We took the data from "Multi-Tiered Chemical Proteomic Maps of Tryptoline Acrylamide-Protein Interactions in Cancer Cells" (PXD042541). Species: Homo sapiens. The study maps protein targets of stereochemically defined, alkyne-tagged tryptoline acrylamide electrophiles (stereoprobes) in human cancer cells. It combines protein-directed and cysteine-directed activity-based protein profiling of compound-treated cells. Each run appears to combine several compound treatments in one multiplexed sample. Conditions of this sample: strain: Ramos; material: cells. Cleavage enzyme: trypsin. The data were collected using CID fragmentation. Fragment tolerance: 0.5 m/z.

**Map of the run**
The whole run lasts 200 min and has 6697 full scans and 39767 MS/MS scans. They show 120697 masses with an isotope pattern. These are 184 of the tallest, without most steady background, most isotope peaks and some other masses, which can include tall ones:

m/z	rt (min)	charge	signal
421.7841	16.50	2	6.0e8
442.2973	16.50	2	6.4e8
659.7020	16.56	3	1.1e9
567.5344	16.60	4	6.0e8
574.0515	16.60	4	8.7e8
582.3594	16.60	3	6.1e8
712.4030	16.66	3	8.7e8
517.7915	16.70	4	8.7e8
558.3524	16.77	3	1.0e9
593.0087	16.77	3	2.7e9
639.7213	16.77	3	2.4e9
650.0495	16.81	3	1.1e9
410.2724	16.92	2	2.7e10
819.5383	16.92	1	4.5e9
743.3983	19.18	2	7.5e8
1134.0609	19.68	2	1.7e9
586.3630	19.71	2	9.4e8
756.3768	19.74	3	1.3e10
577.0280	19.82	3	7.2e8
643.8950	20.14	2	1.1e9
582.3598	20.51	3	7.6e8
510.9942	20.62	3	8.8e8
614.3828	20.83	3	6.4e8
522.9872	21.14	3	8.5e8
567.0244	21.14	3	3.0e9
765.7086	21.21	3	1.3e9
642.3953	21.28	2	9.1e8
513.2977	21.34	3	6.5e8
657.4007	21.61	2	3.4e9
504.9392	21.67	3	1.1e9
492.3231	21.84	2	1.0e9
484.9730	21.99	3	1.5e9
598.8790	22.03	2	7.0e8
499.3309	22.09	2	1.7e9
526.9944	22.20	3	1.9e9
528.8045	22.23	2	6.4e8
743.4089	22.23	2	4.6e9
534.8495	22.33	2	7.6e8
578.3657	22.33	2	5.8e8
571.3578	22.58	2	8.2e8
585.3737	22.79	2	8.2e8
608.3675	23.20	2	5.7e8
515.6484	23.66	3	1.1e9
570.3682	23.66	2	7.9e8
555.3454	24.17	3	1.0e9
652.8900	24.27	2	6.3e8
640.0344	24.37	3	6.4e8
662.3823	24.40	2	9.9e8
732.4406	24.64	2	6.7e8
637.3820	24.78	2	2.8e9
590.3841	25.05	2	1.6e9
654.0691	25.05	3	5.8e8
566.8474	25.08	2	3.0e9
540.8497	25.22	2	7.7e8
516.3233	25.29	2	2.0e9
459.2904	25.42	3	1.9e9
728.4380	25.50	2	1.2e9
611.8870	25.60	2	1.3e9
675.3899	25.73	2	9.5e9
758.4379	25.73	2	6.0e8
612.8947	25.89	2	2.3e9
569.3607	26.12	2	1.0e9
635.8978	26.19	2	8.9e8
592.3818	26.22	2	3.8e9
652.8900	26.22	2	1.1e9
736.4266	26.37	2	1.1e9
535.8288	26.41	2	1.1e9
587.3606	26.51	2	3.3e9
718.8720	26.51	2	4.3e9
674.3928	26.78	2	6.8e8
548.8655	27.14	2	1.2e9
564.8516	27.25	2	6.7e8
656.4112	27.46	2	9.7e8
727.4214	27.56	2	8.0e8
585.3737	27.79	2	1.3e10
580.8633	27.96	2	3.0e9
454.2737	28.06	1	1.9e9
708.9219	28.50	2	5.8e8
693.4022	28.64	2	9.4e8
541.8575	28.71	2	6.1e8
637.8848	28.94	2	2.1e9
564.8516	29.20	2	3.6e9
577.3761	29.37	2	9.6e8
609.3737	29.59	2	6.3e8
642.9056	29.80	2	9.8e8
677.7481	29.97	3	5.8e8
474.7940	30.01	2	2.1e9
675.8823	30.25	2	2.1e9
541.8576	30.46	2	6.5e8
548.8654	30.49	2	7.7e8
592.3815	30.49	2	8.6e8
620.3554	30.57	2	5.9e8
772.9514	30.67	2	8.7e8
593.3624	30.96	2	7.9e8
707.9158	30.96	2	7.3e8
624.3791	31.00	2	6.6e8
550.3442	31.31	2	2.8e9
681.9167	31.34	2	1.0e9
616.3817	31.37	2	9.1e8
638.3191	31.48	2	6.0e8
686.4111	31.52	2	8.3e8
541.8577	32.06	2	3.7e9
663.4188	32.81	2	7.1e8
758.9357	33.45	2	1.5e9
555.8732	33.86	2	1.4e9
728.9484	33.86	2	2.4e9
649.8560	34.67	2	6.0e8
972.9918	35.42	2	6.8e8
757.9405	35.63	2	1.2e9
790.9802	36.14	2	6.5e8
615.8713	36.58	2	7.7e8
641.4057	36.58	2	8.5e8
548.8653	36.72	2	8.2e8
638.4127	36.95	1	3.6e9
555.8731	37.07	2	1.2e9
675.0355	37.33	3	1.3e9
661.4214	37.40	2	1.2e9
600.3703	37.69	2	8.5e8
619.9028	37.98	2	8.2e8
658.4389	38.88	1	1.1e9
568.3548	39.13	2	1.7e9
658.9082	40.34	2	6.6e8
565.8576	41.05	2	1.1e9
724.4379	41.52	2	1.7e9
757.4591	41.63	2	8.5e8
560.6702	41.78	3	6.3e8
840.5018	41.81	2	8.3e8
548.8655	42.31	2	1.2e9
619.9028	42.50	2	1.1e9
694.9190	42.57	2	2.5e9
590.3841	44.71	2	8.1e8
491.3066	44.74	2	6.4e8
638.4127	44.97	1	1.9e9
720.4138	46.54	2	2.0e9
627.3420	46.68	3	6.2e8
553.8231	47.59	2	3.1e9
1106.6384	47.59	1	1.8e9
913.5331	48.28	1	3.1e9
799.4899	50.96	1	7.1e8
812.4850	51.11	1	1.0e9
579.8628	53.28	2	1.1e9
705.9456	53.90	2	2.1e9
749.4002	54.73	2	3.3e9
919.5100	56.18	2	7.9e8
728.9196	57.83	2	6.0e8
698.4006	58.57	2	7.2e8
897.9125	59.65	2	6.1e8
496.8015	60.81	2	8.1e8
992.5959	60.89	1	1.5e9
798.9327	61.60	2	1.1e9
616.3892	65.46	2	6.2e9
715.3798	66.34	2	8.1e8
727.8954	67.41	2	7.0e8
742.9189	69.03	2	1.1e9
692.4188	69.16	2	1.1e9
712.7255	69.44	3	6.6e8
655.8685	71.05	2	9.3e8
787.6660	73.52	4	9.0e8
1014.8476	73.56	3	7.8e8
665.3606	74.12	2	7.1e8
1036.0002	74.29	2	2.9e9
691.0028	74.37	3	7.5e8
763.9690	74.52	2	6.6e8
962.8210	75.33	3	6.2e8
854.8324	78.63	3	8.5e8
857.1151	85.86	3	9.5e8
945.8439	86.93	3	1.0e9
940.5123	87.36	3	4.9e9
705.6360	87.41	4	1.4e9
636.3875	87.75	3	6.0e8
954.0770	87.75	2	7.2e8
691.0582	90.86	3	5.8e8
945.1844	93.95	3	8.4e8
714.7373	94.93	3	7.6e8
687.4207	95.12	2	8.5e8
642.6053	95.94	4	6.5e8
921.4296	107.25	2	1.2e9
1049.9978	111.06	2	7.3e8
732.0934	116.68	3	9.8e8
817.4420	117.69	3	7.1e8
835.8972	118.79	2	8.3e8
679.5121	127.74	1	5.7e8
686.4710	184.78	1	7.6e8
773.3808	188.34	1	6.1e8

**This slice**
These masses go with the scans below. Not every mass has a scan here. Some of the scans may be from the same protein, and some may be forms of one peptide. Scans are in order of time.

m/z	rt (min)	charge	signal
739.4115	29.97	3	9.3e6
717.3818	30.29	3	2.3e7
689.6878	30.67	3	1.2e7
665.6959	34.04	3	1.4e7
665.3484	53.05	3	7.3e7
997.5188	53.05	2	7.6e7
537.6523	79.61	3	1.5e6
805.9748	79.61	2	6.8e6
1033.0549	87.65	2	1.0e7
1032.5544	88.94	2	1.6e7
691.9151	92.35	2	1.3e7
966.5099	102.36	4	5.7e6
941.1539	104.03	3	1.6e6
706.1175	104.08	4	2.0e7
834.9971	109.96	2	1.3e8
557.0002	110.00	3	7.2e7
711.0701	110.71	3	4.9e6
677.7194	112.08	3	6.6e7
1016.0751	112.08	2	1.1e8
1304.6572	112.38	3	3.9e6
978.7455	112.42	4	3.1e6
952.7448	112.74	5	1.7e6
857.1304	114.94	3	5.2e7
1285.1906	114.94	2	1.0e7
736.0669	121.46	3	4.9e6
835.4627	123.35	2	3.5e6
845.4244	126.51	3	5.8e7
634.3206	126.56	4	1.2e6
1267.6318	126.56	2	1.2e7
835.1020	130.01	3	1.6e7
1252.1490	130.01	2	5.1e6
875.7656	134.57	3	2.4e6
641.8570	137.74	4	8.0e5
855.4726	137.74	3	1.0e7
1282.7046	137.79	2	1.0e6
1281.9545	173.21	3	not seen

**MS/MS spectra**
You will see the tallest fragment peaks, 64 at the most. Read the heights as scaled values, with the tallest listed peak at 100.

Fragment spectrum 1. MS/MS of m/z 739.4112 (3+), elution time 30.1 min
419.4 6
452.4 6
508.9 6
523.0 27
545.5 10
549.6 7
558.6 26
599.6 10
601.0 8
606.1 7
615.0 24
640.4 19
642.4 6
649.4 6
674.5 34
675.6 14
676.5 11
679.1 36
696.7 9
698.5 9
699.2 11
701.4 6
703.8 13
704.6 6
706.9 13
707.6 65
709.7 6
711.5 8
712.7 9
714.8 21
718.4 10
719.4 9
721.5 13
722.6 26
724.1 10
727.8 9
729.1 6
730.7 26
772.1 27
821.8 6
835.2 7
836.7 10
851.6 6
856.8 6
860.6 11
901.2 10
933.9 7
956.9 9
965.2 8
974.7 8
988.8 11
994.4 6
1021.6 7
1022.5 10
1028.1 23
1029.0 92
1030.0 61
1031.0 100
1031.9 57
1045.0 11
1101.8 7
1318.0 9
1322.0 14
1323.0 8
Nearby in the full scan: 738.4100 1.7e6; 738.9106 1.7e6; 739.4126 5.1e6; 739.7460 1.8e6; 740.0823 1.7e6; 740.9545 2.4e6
Peak identities: b4++ 523.0; y4 545.5; b5++ 558.6; y5 674.5; y5 M+1 675.6; b7++ 679.1; a1 709.7; b8++ 714.8; b9++ 772.1; b10++ 836.7; y7 860.6; b11++ 901.2; b12++ 965.2; y8 988.8; b4 1045.0; y9 1101.8
Suggested sequence: (+304.21)-K(+304.21)SGYAIQADEEQLR (firm)
From: Nucleoporin p54 (NUP54, Q7Z3B4)

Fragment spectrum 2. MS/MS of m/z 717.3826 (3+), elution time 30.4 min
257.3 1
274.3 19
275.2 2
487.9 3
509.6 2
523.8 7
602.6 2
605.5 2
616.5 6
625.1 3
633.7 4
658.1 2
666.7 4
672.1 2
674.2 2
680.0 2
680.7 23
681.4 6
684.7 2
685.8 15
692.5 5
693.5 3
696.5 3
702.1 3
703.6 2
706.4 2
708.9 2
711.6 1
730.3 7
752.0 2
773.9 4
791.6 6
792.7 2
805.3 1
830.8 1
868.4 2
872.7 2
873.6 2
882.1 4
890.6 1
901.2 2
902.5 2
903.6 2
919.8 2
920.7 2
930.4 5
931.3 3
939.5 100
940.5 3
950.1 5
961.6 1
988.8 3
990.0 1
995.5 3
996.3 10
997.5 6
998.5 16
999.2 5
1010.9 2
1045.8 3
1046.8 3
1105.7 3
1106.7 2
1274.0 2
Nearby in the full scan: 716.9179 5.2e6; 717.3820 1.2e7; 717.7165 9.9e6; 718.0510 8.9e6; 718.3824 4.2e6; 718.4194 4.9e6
Peak identities: y2 274.3; b7++ 487.9; b9++ 616.5; b10++ 680.7; y6 692.5; y6 M+1 693.5; b11++ 730.3; y7 791.6; y7 M+1 792.7; y8 919.8; b16++ 988.8; b8 1045.8; y9 1105.7; y9 M+1 1106.7
Suggested sequence: (+304.21)-RGALQGSAWQVSSEDVR (firm)
From: Ribosomal biogenesis protein LAS1L (LAS1L, Q9Y4W2)

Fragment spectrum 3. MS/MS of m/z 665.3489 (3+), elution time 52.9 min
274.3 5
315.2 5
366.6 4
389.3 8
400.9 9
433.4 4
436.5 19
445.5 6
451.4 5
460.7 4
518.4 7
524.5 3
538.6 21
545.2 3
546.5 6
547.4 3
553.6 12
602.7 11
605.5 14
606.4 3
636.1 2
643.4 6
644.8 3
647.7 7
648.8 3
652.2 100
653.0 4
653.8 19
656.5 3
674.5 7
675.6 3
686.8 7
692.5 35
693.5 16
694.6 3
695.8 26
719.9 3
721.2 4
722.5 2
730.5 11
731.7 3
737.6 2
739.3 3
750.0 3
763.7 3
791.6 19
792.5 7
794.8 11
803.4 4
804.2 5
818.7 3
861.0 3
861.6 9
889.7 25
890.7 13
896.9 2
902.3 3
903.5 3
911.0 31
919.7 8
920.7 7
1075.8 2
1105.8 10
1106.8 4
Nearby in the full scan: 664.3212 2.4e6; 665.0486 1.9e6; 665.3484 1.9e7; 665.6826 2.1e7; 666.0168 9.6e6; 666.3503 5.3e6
Compared with scan 2, the neutral mass is about 156.10 Da lighter. Recurring here: scan 2's y2, y6, y7, y8 and y9. Moved by the same mass, divided by the ion's charge: scan 2's b8 to 889.7 (b7 here), b9++ to 538.6 (b8++ here), b10++ to 602.7 (b9++ here), b11++ to 652.2 (b10++ here).
Peak identities: y2 274.3; y3 389.3; b2 433.4; y4 518.4; b8++ 538.6; b3 546.5; b3 M+1 547.4; y9++ 553.6; b9++ 602.7; y5 605.5; y5 M+1 606.4; b10++ 652.2; y6 692.5; y6 M+1 693.5; b11++ 695.8; y7 791.6; y7 M+1 792.5; b13-H2O++ 794.8; b6 818.7; b7 889.7; b7 M+1 890.7; y8 919.7; b8 1075.8; y9 1105.8; y9 M+1 1106.8
Suggested sequence: (+304.21)-GALQGSAWQVSSEDVR (firm)
From: Ribosomal biogenesis protein LAS1L (LAS1L, Q9Y4W2)

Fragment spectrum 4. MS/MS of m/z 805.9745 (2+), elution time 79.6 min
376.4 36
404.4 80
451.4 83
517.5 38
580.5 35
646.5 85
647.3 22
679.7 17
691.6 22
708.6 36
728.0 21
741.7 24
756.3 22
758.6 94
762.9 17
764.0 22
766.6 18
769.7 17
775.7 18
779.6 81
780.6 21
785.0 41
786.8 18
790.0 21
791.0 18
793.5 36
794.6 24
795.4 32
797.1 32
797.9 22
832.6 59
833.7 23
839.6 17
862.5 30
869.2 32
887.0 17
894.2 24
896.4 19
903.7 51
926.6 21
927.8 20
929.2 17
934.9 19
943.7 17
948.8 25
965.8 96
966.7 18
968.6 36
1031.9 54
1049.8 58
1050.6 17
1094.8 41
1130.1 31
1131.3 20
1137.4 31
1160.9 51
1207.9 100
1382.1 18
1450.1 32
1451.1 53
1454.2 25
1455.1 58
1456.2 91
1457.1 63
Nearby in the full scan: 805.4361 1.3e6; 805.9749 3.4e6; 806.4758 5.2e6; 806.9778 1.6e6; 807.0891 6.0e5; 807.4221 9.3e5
Peak identities: a1 376.4; b1 404.4; y1 451.4; b2 517.5; y2 580.5; b3 646.5; y3-NH3 691.6; y3 708.6; y4 779.6; y4 M+1 780.6; precursor-H2O++ 797.1; b4 832.6; b4 M+1 833.7; b5 903.7; y5 965.8; y5 M+1 966.7; b6 1031.9; y6 1094.8; b7 1160.9; y7 1207.9
Suggested sequence: (+304.21)-VLEWAQEK(+304.21) (firm)
From: Protein FAM118B (FAM118B, Q9BPY3)

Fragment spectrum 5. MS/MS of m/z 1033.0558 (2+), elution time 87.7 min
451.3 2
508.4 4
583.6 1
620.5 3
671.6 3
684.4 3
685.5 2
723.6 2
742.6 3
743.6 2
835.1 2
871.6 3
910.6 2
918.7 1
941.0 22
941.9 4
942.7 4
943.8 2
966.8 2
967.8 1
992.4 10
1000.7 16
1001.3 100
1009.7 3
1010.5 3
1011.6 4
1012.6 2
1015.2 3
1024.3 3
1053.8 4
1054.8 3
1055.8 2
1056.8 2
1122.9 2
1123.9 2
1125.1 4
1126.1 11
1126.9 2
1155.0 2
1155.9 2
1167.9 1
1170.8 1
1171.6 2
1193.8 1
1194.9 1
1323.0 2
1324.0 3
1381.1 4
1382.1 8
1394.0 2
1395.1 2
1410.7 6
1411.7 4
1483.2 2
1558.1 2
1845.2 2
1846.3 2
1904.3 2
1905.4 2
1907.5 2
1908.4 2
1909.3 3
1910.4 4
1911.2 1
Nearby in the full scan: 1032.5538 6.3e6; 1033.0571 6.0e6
Peak identities: y1 451.3; y2 508.4; y3 671.6; b3 684.4; b3 M+1 685.5; y4 742.6; y5 871.6; b5 910.6; y6 942.7; y6 M+1 943.8; b6 1009.7; b7 1122.9; b8 1193.8; b9 1323.0
Suggested sequence: (+304.21)-M(+15.99)MTPEVLAEAYGK(+304.21) with an M+1 precursor (fair) or (+304.21)-MM(+15.99)TPEVLAEAYGK(+304.21) with an M+1 precursor (speculative)
From: 5'-nucleotidase domain-containing protein 1 (NT5DC1, Q5TFE4)

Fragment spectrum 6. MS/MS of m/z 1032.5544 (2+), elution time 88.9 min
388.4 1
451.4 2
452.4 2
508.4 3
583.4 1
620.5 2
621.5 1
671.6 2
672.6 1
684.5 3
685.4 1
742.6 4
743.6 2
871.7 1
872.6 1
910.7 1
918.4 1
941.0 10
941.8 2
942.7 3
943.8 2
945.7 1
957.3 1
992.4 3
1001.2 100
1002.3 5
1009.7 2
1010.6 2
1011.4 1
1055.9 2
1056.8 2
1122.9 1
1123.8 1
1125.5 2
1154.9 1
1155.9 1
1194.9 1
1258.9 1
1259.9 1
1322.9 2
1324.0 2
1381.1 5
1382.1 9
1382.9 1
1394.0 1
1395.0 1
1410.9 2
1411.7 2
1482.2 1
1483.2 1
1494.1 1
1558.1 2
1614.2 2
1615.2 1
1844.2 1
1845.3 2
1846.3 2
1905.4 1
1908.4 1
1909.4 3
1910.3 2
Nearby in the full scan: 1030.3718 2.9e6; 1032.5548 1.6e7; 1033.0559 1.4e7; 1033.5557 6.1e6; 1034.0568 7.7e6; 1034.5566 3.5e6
Peak identities: y2 508.4; y3 671.6; y3 M+1 672.6; b3 684.5; b3 M+1 685.4; y4 742.6; y4 M+1 743.6; y6 942.7; y6 M+1 943.8; y7 1055.9; y7 M+1 1056.8; y10 1381.1; b12 1614.2; b12 M+1 1615.2
Suggested sequence: (+304.21)-M(+15.99)MTPEVLAEAYGK(+304.21) (fair) or (+304.21)-MM(+15.99)TPEVLAEAYGK(+304.21) (speculative)
From: 5'-nucleotidase domain-containing protein 1 (NT5DC1, Q5TFE4)

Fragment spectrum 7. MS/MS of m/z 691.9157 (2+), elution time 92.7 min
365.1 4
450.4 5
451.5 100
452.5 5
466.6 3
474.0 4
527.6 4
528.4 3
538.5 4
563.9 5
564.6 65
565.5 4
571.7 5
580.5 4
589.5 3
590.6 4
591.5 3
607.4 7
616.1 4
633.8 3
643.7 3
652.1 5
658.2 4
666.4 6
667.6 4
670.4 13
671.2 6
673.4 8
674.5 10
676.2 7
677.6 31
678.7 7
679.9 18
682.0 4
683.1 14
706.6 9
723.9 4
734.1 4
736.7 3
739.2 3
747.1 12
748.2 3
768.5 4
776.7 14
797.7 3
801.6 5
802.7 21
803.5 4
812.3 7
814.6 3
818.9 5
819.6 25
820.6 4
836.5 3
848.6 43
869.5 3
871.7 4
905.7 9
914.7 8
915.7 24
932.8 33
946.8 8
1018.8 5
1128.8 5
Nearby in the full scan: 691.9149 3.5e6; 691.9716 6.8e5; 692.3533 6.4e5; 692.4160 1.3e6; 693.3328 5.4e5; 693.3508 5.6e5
Peak identities: a4 450.4; y1 451.5; y1 M+1 452.5; y2 564.6; y2 M+1 565.5; b5-H2O 589.5; b5 607.4; y3 677.6; y3 M+1 678.7; precursor-H2O++ 683.1; b6 706.6; y4 776.7; b7-H2O 801.6; b7-NH3 802.7; b7-NH3 M+1 803.5; b7 819.6; b7 M+1 820.6; y5 905.7; b8-H2O 914.7; b8-NH3 915.7; b8 932.8; y6 1018.8
Suggested sequence: NSYLEVLLK(+304.21) (firm)
From: Protein disulfide-isomerase A6 (PDIA6, Q15084)

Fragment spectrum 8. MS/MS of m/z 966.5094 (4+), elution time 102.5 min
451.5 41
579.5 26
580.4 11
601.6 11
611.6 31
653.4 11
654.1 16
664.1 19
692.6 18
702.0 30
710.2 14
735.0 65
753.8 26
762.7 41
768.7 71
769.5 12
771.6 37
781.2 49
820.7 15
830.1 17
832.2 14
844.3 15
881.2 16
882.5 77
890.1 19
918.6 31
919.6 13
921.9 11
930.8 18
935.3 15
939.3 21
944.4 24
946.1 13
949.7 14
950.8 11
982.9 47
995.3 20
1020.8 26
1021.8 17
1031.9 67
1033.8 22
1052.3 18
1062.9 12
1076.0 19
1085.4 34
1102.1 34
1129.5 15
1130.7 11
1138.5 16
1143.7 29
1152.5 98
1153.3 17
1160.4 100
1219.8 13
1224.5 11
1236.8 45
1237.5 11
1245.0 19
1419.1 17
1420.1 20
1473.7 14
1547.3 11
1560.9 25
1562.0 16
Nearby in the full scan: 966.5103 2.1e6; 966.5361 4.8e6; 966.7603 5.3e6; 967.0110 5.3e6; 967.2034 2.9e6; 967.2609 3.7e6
Peak identities: y1 451.5; b5++ 601.6; y2 611.6; b10+++ 702.0; b11+++ 735.0; b12+++ 768.7; y3 771.6; y9++ 781.2; b14+++ 844.3; y11++ 881.2; b7++ or b15+++ 882.5; y4 918.6; y4 M+1 919.6; b17+++ 982.9; b18+++ 1031.9; y5 1033.8; b10++ 1052.3; b11++ 1102.1; b12++ 1152.5; y6 1219.8; b17++ 1473.7; y9 1560.9; y9 M+1 1562.0
Suggested sequence: (+304.21)-EK(+304.21)GYDK(+304.21)ELLNVTPEDWDFC(+57.02)C(+57.02)K(+304.21) (firm)
From: 5'-nucleotidase domain-containing protein 1 (NT5DC1, Q5TFE4)

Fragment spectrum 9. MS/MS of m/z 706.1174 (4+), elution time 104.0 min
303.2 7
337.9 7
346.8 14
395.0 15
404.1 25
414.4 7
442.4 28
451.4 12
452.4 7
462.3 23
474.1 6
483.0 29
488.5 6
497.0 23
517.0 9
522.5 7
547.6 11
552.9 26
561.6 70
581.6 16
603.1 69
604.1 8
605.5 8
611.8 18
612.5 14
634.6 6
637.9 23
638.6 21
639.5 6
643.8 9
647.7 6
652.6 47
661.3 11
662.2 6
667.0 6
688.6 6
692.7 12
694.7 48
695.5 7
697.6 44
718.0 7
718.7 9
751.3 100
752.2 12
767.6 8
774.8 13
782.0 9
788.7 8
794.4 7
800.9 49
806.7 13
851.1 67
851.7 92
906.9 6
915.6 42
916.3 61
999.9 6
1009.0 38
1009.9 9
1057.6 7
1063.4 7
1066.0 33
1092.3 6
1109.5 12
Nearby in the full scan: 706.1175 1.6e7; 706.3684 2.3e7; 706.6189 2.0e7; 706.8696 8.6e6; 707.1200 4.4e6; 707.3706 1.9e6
Peak identities: b2++ 303.2; b3++ 346.8; b4++ 404.1; a1 414.4; b1 442.4; y4 462.3; b5++ 497.0; y9++ 517.0; b6++ 561.6; y10++ 581.6; b2 605.5; b7++ 611.8; y11++ 637.9; b8++ 661.3; y12++ 694.7; b9++ 718.0; y13++ 751.3; b10++ 774.8; y14++ 800.9; y15++ 851.1; y16++ 915.6; y17++ 1009.0; y18++ 1066.0; y19++ 1109.5
Suggested sequence: (+304.21)-HYSNWETVLILEELRGDEGTR (firm)
From: 5'-nucleotidase domain-containing protein 1 (NT5DC1, Q5TFE4)

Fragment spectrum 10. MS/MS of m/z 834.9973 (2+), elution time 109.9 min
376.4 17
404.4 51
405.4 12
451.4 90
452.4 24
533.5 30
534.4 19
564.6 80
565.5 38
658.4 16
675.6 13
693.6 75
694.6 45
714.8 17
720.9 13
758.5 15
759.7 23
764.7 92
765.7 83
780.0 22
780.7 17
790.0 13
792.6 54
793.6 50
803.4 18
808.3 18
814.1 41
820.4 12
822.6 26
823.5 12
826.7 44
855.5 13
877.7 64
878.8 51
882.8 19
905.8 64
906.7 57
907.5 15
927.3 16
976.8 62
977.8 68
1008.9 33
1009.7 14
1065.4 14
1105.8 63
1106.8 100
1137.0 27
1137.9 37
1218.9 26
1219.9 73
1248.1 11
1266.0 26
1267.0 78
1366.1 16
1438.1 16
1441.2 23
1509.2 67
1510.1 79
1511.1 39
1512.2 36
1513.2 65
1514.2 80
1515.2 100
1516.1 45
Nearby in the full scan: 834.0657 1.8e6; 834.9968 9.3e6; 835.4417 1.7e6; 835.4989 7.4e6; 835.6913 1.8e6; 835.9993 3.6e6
Peak identities: a1 376.4; b1 404.4; b1 M+1 405.4; y1 451.4; y1 M+1 452.4; b2 533.5; y2 564.6; y2 M+1 565.5; y3-H2O or b3-H2O 675.6; y3 693.6; y4 764.7; b4 792.6; y5 877.7; b5 905.8; y6 976.8; b7 1105.8; y7 1137.0; b8 1218.9; y8 1266.0
Suggested sequence: (+304.21)-VEC(+57.02)VLAELK(+304.21) (firm)
From: Ribosomal biogenesis protein LAS1L (LAS1L, Q9Y4W2)

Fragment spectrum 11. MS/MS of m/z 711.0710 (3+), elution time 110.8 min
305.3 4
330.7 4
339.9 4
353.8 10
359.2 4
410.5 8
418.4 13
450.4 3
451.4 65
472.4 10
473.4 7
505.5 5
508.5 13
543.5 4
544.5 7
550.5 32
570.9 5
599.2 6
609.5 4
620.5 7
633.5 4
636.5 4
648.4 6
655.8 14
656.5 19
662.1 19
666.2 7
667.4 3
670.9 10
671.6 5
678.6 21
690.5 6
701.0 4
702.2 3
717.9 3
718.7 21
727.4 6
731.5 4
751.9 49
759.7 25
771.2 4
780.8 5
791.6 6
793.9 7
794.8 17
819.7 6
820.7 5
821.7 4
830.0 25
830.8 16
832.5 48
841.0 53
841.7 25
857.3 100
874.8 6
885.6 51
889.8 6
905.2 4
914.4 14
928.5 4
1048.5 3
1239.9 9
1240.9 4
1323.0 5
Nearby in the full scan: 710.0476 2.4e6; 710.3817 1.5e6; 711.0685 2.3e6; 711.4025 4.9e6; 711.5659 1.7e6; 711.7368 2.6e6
Peak identities: y1 451.4; y2 550.5; y9++ 620.5; y10-H2O++ 662.1; y10++ 670.9; y4 718.7; b13++ 841.0; y9 1239.9; y9 M+1 1240.9
Suggested sequence: (+304.21)-EDLETGVHLDPAVK(+304.21) (good)
From: Pre-mRNA-processing factor 17 (CDC40, O60508)

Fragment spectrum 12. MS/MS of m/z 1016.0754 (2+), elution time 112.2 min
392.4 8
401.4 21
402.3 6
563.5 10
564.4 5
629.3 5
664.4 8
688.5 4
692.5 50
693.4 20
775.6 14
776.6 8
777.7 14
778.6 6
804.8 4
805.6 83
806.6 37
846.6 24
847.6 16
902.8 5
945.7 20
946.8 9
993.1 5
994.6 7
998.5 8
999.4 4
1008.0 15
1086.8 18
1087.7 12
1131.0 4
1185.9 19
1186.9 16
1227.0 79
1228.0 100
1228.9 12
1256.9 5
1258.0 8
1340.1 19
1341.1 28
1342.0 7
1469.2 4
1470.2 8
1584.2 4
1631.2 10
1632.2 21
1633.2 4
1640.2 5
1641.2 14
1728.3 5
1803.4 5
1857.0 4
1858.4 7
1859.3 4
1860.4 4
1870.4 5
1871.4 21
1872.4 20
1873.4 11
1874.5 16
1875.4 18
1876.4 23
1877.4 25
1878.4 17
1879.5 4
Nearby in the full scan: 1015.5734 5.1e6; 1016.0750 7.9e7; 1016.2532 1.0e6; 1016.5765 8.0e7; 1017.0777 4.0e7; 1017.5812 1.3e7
Peak identities: b1 392.4; y3 401.4; y3 M+1 402.3; b3 563.5; b3 M+1 564.4; a4 664.4; y6 688.5; b4 692.5; b4 M+1 693.4; y7 775.6; y7 M+1 776.6; a5 777.7; b5 805.6; b5 M+1 806.6; y8 846.6; y8 M+1 847.6; b6 902.8; y9 945.7; y9 M+1 946.8; b8 1086.8; b8 M+1 1087.7; b9 1185.9; b9 M+1 1186.9; y12 1227.0; b10 1256.9; y13 1340.1; y16 1640.2
Suggested sequence: (+304.21)-SGNELPLAVASTADLIR (firm)
From: Ribosomal biogenesis protein LAS1L (LAS1L, Q9Y4W2)

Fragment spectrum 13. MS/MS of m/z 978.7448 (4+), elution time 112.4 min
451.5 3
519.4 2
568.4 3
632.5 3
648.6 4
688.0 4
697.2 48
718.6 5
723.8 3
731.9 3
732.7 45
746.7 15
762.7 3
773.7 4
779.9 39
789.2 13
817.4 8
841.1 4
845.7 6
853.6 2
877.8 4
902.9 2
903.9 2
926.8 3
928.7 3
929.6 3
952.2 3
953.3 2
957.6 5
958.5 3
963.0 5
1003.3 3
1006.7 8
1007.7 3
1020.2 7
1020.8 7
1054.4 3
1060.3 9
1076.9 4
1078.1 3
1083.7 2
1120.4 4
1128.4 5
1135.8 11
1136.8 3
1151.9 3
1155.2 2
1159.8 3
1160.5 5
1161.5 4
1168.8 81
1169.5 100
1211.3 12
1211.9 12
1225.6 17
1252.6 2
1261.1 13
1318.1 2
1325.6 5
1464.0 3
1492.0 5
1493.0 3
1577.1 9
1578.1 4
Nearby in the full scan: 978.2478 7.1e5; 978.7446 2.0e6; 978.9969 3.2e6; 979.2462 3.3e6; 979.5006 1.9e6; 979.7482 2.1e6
Peak identities: b2 519.4; b3 648.6; b9++ 697.2; b10++ 732.7; y13++ 746.7; b4 762.7; y7 773.7; y18+++ 779.9; b11++ 789.2; y19+++ 817.4; b5 877.8; y14++ 963.0; b6 1006.7; b6 M+1 1007.7; y15++ 1020.2; y16++ 1076.9; y17++ 1120.4; b7 1135.8; b7 M+1 1136.8; y10 1151.9; y18++ 1168.8; b16++ 1211.3; y19++ 1225.6; y20++ 1261.1; y21++ 1325.6; b10 1464.0; y13 1492.0; y13 M+1 1493.0; b11 1577.1; b11 M+1 1578.1
Suggested sequence: (+304.21)-TLENDEEQEALPSLDK(+304.21)PGWYSQGNAVHLY (firm)
From: 5'-nucleotidase domain-containing protein 1 (NT5DC1, Q5TFE4)

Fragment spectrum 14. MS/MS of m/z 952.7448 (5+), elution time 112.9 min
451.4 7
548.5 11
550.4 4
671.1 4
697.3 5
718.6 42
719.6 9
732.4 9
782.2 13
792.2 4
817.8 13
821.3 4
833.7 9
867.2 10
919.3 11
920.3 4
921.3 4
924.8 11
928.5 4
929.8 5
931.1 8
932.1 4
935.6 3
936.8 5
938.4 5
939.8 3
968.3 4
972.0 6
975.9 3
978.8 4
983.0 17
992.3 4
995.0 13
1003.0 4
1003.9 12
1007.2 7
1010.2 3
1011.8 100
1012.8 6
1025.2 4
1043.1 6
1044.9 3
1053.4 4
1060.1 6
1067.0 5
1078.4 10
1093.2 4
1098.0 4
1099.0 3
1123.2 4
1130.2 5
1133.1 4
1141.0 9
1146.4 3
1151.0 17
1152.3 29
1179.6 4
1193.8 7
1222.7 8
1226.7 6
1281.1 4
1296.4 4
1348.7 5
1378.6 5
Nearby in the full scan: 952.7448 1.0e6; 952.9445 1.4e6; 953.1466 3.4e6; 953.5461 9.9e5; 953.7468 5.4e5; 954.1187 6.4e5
Compared with scan 11, the neutral mass is about 2628.50 Da heavier. The peaks in common include that scan's y1, y2 and y4.
Peak identities: y1 451.4; a3 or b5++ 548.5; y2 550.4; y4 718.6; y4 M+1 719.6; b9++ 732.4; b10++ 782.2; b11++ 817.8; y5 833.7; b12++ 867.2; y20+++ 919.3; b13++ 924.8; b15++ 1003.9; b25+++ 1141.0; y30+++ or y9-NH3 1222.7
Suggested sequence: (+304.21)-SPSSK(+304.21)PSLAVAVDSAPEVAVK(+304.21)EDLETGVHLDPAVK(+304.21) (firm)
From: Pre-mRNA-processing factor 17 (CDC40, O60508)

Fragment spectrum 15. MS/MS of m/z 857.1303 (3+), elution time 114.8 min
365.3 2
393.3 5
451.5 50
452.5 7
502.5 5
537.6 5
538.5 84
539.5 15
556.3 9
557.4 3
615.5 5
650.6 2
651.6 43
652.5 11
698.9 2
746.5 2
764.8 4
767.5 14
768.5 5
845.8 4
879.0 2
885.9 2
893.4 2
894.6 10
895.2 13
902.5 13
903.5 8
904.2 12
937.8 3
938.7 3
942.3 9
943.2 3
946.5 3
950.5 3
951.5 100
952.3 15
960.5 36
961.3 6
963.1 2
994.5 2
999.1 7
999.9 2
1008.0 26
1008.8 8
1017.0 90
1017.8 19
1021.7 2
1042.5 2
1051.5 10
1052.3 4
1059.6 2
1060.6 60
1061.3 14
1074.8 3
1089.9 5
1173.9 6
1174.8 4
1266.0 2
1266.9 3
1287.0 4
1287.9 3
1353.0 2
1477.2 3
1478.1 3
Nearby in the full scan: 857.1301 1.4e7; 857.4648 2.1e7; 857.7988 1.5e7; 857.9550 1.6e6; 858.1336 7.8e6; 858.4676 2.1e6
Peak identities: a4 365.3; b4 393.3; y1 451.5; y1 M+1 452.5; y2 538.5; y2 M+1 539.5; b5 556.3; b5 M+1 557.4; y3 651.6; y3 M+1 652.5; y4 764.8; b7 767.5; b7 M+1 768.5; b17-H2O++ 894.6; y14++ 902.5; b20-H2O++ 1051.5; b10 1074.8; b11 1173.9; b11 M+1 1174.8; y9-NH3 1266.9; b12 1287.0; b12 M+1 1287.9
Suggested sequence: TAGYYPNPPLVLSSDETLISK(+304.21) (firm)
From: 5'-nucleotidase domain-containing protein 1 (NT5DC1, Q5TFE4)

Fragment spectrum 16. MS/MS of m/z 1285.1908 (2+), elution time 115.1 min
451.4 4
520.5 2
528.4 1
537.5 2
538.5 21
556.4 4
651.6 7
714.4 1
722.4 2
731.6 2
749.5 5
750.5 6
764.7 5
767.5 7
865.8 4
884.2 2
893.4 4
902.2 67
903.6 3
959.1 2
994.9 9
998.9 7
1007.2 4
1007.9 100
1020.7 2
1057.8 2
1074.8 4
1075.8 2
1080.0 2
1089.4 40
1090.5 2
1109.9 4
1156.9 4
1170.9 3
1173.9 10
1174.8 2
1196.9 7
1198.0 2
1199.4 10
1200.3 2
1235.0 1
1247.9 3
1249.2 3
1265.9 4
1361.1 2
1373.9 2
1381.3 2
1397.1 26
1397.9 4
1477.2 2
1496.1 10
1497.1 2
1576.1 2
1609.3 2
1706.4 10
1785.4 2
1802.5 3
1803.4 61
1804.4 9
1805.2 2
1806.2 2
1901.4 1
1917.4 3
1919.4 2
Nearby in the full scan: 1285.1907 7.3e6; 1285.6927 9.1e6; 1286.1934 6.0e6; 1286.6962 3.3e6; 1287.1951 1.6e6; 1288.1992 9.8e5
Same neutral mass as scan 15, in a different charge state and at about the same time. Recurring here: scan 15's b5, b7, b10, b11, y1, y3, y4 and y14++.
Peak identities: y1 451.4; y2-H2O 520.5; b5-H2O 538.5; b5 556.4; y3 651.6; b7-H2O 749.5; b7-NH3 750.5; y4 764.7; b7 767.5; y5 865.8; y14-H2O++ 893.4; y14++ 902.2; y6 994.9; y16-H2O++ 998.9; y16++ 1007.9; b10-NH3 1057.8; b10 1074.8; b10 M+1 1075.8; y17++ 1089.4; y7 1109.9; b11-NH3 1156.9; y18++ 1170.9; b11 1173.9; b11 M+1 1174.8; y8 1196.9; y8 M+1 1198.0; y19++ 1199.4; y9-H2O 1265.9; b13 1373.9; y10 1397.1; y10 M+1 1397.9; y11 1496.1; y11 M+1 1497.1; y12 1609.3; y13 1706.4; y14 1803.4; y14 M+1 1804.4; y15 1917.4
Suggested sequence: TAGYYPNPPLVLSSDETLISK(+304.21) (firm)
From: 5'-nucleotidase domain-containing protein 1 (NT5DC1, Q5TFE4)

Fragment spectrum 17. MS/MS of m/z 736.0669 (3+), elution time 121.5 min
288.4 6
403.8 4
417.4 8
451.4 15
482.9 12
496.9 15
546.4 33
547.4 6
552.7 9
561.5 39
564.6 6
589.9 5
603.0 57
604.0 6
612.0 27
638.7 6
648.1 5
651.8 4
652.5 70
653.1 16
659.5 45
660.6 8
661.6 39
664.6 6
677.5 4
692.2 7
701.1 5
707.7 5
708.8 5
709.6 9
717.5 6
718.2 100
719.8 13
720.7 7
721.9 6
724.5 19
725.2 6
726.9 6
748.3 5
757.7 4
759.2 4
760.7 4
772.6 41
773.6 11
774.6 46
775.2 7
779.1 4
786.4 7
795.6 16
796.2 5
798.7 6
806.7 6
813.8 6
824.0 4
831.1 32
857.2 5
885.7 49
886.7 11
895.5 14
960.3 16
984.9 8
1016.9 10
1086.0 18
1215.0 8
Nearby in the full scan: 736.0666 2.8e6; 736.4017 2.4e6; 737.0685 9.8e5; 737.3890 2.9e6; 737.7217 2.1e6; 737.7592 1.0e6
Against scan 9, the neutral mass is about 615.26 Da lighter. The peaks in common include that scan's b4++, b5++, b6++, b7++, b8++, b9++ and b10++. Shifted by that mass, divided by the ion's charge: that scan's y17++ to 701.1 (y11++ here).
Peak identities: y2 288.4; b4++ 403.8; y3 417.4; b5++ 496.9; y4 546.4; y4 M+1 547.4; b6++ 561.5; b7-H2O++ 603.0; b7++ 612.0; b8-H2O++ 652.5; y5 659.5; y5 M+1 660.6; b8++ 661.6; y11++ 701.1; b9++ 718.2; y6 772.6; y6 M+1 773.6; b10++ 774.6; b11++ 831.1; y7 885.7; y7 M+1 886.7; b12++ 895.5; b13++ 960.3; y8 984.9; b14++ 1016.9; y10 1215.0
Suggested sequence: (+304.21)-HYSNWETVLILEELR (firm)
From: 5'-nucleotidase domain-containing protein 1 (NT5DC1, Q5TFE4)

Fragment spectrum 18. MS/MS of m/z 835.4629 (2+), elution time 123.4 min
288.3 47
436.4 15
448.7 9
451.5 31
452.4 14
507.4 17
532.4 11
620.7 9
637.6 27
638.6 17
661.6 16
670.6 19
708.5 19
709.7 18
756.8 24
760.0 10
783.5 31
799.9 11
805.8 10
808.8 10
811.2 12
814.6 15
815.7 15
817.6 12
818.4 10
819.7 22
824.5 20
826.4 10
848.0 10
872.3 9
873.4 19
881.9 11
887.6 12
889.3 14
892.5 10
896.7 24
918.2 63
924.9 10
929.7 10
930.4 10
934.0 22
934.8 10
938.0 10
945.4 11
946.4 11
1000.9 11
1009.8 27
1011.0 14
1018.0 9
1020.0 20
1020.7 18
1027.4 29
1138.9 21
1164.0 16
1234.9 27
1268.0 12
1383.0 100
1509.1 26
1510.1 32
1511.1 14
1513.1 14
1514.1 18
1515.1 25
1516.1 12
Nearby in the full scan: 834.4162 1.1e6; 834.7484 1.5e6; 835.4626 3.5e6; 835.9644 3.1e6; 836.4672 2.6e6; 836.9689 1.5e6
Peak identities: y2 288.3; b1 436.4; b2 507.4; y4 532.4; y5 661.6; b3 670.6; b4 783.5; y7 887.6; b5 896.7; y8 1000.9; b6 1009.8; b6 M+1 1011.0; b7 1138.9; y9 1164.0; y10 1234.9; b8 1268.0; b9 1383.0
Suggested sequence: (+304.21)-MAYLLIEEDIR (firm)
From: Deoxynucleotidyltransferase terminal-interacting protein 1 (DNTTIP1, Q9H147)

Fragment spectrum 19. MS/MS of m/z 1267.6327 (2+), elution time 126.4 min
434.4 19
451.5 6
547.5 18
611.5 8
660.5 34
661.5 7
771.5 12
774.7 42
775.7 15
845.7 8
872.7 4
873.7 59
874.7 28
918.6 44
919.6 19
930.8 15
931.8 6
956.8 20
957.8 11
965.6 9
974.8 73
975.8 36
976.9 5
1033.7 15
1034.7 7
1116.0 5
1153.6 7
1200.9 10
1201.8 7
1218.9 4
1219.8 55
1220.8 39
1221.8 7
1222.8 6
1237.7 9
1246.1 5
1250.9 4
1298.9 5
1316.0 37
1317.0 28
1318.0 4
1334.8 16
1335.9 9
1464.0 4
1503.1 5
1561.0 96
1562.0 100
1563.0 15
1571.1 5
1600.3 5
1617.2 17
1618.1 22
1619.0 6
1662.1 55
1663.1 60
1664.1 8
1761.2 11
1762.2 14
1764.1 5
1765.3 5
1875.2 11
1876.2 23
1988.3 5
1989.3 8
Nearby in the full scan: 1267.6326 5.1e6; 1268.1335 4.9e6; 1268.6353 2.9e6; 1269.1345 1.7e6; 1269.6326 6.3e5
Against scan 8, this peptide measures about 1328.76 Da lighter. Recurring here: that scan's y1, y2, y3, y4, y5, y6 and y9.
Peak identities: b1 434.4; y1 451.5; b2 547.5; y2 611.5; b3 660.5; b3 M+1 661.5; y3 771.5; b4 774.7; b4 M+1 775.7; a5 845.7; b5 873.7; b5 M+1 874.7; y4 918.6; y4 M+1 919.6; b6-H2O 956.8; b6 974.8; b6 M+1 975.8; y5 1033.7; y5 M+1 1034.7; b8 1200.9; y6 1219.8; y6 M+1 1220.8; b9-NH3 1298.9; b9 1316.0; b9 M+1 1317.0; y7 1334.8; y7 M+1 1335.9; y8 1464.0; y9 1561.0; y9 M+1 1562.0; b11 1617.2; b11 M+1 1618.1; y10 1662.1; y10 M+1 1663.1; y11 1761.2; y11 M+1 1762.2; b12 1764.1; b12 M+1 1765.3; y12 1875.2; y13 1988.3; y13 M+1 1989.3
Suggested sequence: (+304.21)-ELLNVTPEDWDFC(+57.02)C(+57.02)K(+304.21) (firm)
From: 5'-nucleotidase domain-containing protein 1 (NT5DC1, Q5TFE4)

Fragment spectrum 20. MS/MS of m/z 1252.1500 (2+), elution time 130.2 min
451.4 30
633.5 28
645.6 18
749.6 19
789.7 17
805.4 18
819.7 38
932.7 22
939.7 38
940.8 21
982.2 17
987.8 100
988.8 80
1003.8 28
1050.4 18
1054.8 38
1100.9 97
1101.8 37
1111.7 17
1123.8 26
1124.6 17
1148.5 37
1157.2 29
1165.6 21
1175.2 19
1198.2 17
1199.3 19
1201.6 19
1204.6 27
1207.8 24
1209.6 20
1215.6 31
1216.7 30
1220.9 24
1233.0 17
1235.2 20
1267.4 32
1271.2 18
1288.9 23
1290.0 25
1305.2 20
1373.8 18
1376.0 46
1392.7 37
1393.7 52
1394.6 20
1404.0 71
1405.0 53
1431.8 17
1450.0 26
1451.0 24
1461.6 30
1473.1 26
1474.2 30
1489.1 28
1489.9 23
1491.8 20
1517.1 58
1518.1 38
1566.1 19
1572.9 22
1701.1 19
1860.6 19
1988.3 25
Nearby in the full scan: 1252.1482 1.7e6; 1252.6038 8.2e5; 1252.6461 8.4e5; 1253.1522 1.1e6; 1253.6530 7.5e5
Peak identities: y1 451.4; b4-H2O 749.6; b6 939.7; b6 M+1 940.8; y5 987.8; y5 M+1 988.8; b7 1054.8; y6 1100.9; y6 M+1 1101.8; y7 1215.6; y7 M+1 1216.7; b9 1288.9; b10 1404.0; b10 M+1 1405.0; y9 1450.0; y9 M+1 1451.0; b11 1517.1; b11 M+1 1518.1
Suggested sequence: (+304.21)-VISYGDDYADLPEYFK(+304.21) (good)
From: Protein FAM118B (FAM118B, Q9BPY3)

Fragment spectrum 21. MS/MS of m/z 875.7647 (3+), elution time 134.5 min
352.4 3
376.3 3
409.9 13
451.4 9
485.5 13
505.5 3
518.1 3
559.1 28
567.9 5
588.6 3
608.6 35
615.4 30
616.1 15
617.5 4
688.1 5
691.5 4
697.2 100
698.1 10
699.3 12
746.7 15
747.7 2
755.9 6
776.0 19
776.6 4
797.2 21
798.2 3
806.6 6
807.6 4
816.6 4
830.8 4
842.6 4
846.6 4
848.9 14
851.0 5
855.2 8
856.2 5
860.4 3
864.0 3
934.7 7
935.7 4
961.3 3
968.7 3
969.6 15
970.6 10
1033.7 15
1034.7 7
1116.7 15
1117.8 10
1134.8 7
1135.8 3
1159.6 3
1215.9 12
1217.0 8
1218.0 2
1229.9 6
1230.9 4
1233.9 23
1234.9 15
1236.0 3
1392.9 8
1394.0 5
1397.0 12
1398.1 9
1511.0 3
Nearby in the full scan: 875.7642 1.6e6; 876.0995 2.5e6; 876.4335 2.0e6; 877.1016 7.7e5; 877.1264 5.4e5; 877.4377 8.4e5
Peak identities: y3++ 352.4; y4++ 409.9; y1 451.4; y5++ 485.5; b2 505.5; y6++ or y11-H2O+++ 559.1; y2 588.6; b8-H2O++ 608.6; y7++ 615.4; b8++ 617.5; y8-H2O++ 688.1; b3 691.5; y8++ 697.2; b9++ 699.3; y9++ or b10-H2O++ 746.7; y10++ 797.2; b4 806.6; b4 M+1 807.6; y11++ 846.6; b5 934.7; b5 M+1 935.7; y5 969.6; y5 M+1 970.6; b6 1033.7; b6 M+1 1034.7; y6 1116.7; b7 1134.8; b7 M+1 1135.8; b8-H2O 1215.9; b8-H2O M+1 1217.0; y7 1229.9; y7 M+1 1230.9; b8 1233.9; b8 M+1 1234.9; y8 1392.9; y8 M+1 1394.0; b9 1397.0; b9 M+1 1398.1
Suggested sequence: (+304.21)-AEWDQVTVYLFC(+47.98)DDHK(+304.21) (good)
From: Ribosomal biogenesis protein LAS1L (LAS1L, Q9Y4W2)

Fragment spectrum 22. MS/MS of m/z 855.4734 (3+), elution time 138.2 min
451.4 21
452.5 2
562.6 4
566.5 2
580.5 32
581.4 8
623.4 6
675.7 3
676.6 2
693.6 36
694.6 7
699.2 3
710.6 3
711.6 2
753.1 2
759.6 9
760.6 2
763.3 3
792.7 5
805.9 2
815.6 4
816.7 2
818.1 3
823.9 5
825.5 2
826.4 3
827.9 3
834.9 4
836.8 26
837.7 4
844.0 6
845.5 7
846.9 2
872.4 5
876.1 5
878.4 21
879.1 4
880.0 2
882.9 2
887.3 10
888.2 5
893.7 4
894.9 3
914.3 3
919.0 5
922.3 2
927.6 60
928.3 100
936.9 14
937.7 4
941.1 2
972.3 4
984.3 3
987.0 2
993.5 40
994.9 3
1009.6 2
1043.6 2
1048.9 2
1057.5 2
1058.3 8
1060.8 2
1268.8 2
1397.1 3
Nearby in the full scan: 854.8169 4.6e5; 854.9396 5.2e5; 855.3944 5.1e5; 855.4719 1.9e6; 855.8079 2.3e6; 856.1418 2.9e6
Peak identities: y1 451.4; y1 M+1 452.5; y2-H2O 562.6; y2 580.5; y2 M+1 581.4; y3 693.6; y3 M+1 694.6; b4 759.6; b4 M+1 760.6; y4 792.7; b11++ 836.8; b12-H2O++ 878.4; b12++ 887.3; y5 893.7; y5 M+1 894.9; b13-H2O++ 927.6; b13++ 936.9; b14++ 993.5
Suggested sequence: (+304.21)-ELLVSYEEEQFTVLEK(+304.21) (firm)
From: Ribosomal biogenesis protein LAS1L (LAS1L, Q9Y4W2)

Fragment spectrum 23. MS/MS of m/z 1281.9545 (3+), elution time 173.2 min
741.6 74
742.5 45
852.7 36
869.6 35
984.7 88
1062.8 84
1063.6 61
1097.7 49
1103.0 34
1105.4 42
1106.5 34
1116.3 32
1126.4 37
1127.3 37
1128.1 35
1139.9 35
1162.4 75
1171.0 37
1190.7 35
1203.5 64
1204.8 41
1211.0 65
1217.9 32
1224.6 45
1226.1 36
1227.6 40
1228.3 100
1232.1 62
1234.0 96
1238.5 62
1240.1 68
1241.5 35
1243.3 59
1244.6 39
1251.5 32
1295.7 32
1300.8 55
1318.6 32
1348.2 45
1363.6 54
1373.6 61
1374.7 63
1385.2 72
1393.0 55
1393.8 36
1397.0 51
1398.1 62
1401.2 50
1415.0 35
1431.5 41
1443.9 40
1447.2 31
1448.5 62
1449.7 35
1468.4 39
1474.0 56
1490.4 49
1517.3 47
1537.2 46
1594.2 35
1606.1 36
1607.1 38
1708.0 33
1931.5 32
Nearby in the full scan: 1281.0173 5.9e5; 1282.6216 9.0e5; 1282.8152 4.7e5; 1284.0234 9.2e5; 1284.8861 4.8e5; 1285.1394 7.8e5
Peak identities: y6 741.6; y6 M+1 742.5; y7 869.6; y8 984.7; b16++ 1062.8; y9 1097.7; b18++ 1171.0; y10 1211.0; b11 1474.0; y13 1606.1; y13 M+1 1607.1
Suggested sequence: (+304.21)-MPGQTEDPAELMLENYDTMYLLDQPVLEQR (good)
From: Ribosomal biogenesis protein LAS1L (LAS1L, Q9Y4W2)

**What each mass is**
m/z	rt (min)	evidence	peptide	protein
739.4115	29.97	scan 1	(+304.21)-K(+304.21)SGYAIQADEEQLR	NUP54
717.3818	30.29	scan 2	(+304.21)-RGALQGSAWQVSSEDVR	LAS1L
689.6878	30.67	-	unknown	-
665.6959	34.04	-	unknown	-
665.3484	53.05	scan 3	(+304.21)-GALQGSAWQVSSEDVR	LAS1L
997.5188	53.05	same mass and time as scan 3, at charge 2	(+304.21)-GALQGSAWQVSSEDVR	LAS1L
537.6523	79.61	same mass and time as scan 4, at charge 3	(+304.21)-VLEWAQEK(+304.21)	FAM118B
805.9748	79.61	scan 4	(+304.21)-VLEWAQEK(+304.21)	FAM118B
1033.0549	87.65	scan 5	(+304.21)-M(+15.99)MTPEVLAEAYGK(+304.21) with an M+1 precursor (site uncertain)	NT5DC1
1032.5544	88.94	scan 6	(+304.21)-M(+15.99)MTPEVLAEAYGK(+304.21) (site uncertain)	NT5DC1
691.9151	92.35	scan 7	NSYLEVLLK(+304.21)	PDIA6
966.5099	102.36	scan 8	(+304.21)-EK(+304.21)GYDK(+304.21)ELLNVTPEDWDFC(+57.02)C(+57.02)K(+304.21)	NT5DC1
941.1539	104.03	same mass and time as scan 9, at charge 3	(+304.21)-HYSNWETVLILEELRGDEGTR	NT5DC1
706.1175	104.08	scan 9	(+304.21)-HYSNWETVLILEELRGDEGTR	NT5DC1
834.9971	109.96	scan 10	(+304.21)-VEC(+57.02)VLAELK(+304.21)	LAS1L
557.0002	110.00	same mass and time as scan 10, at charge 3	(+304.21)-VEC(+57.02)VLAELK(+304.21)	LAS1L
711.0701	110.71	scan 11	(+304.21)-EDLETGVHLDPAVK(+304.21)	CDC40
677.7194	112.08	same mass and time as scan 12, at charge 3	(+304.21)-SGNELPLAVASTADLIR	LAS1L
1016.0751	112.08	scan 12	(+304.21)-SGNELPLAVASTADLIR	LAS1L
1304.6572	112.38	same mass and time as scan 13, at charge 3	(+304.21)-TLENDEEQEALPSLDK(+304.21)PGWYSQGNAVHLY	NT5DC1
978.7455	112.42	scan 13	(+304.21)-TLENDEEQEALPSLDK(+304.21)PGWYSQGNAVHLY	NT5DC1
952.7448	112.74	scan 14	(+304.21)-SPSSK(+304.21)PSLAVAVDSAPEVAVK(+304.21)EDLETGVHLDPAVK(+304.21)	CDC40
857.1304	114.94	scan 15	TAGYYPNPPLVLSSDETLISK(+304.21)	NT5DC1
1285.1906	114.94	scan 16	TAGYYPNPPLVLSSDETLISK(+304.21)	NT5DC1
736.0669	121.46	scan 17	(+304.21)-HYSNWETVLILEELR	NT5DC1
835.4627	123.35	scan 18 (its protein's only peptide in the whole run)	(+304.21)-MAYLLIEEDIR	DNTTIP1 (rests on one peptide)
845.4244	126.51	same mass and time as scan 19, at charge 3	(+304.21)-ELLNVTPEDWDFC(+57.02)C(+57.02)K(+304.21)	NT5DC1
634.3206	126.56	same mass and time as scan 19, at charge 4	(+304.21)-ELLNVTPEDWDFC(+57.02)C(+57.02)K(+304.21)	NT5DC1
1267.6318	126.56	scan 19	(+304.21)-ELLNVTPEDWDFC(+57.02)C(+57.02)K(+304.21)	NT5DC1
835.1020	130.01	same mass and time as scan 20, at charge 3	(+304.21)-VISYGDDYADLPEYFK(+304.21)	FAM118B
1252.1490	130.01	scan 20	(+304.21)-VISYGDDYADLPEYFK(+304.21)	FAM118B
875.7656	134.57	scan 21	(+304.21)-AEWDQVTVYLFC(+47.98)DDHK(+304.21)	LAS1L
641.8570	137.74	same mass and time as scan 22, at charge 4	(+304.21)-ELLVSYEEEQFTVLEK(+304.21)	LAS1L
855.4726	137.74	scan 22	(+304.21)-ELLVSYEEEQFTVLEK(+304.21)	LAS1L
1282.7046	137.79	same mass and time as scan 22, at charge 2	(+304.21)-ELLVSYEEEQFTVLEK(+304.21)	LAS1L
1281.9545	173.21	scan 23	(+304.21)-MPGQTEDPAELMLENYDTMYLLDQPVLEQR	LAS1L

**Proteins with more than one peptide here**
- Scans 2, 3, 10, 12, 21, 22 and 23: 7 peptides of Ribosomal biogenesis protein LAS1L (LAS1L, Q9Y4W2). These scans cover residues 49-64, 80-96, 271-286, 304-312, 630-646 and 655-684 of its 734 residues.
- Scans 4 and 20: 2 peptides of Protein FAM118B (FAM118B, Q9BPY3). These scans cover residues 190-197 and 300-315 of its 351 residues.
- Scans 5, 6, 8, 9, 13, 15, 16, 17 and 19: 7 peptides of 5'-nucleotidase domain-containing protein 1 (NT5DC1, Q5TFE4). These scans cover residues 44-64, 93-105, 266-294, 324-344 and 435-455 of its 455 residues.
- Scans 11 and 14: 2 peptides of Pre-mRNA-processing factor 17 (CDC40, O60508). These scans cover residues 43-77 of its 579 residues.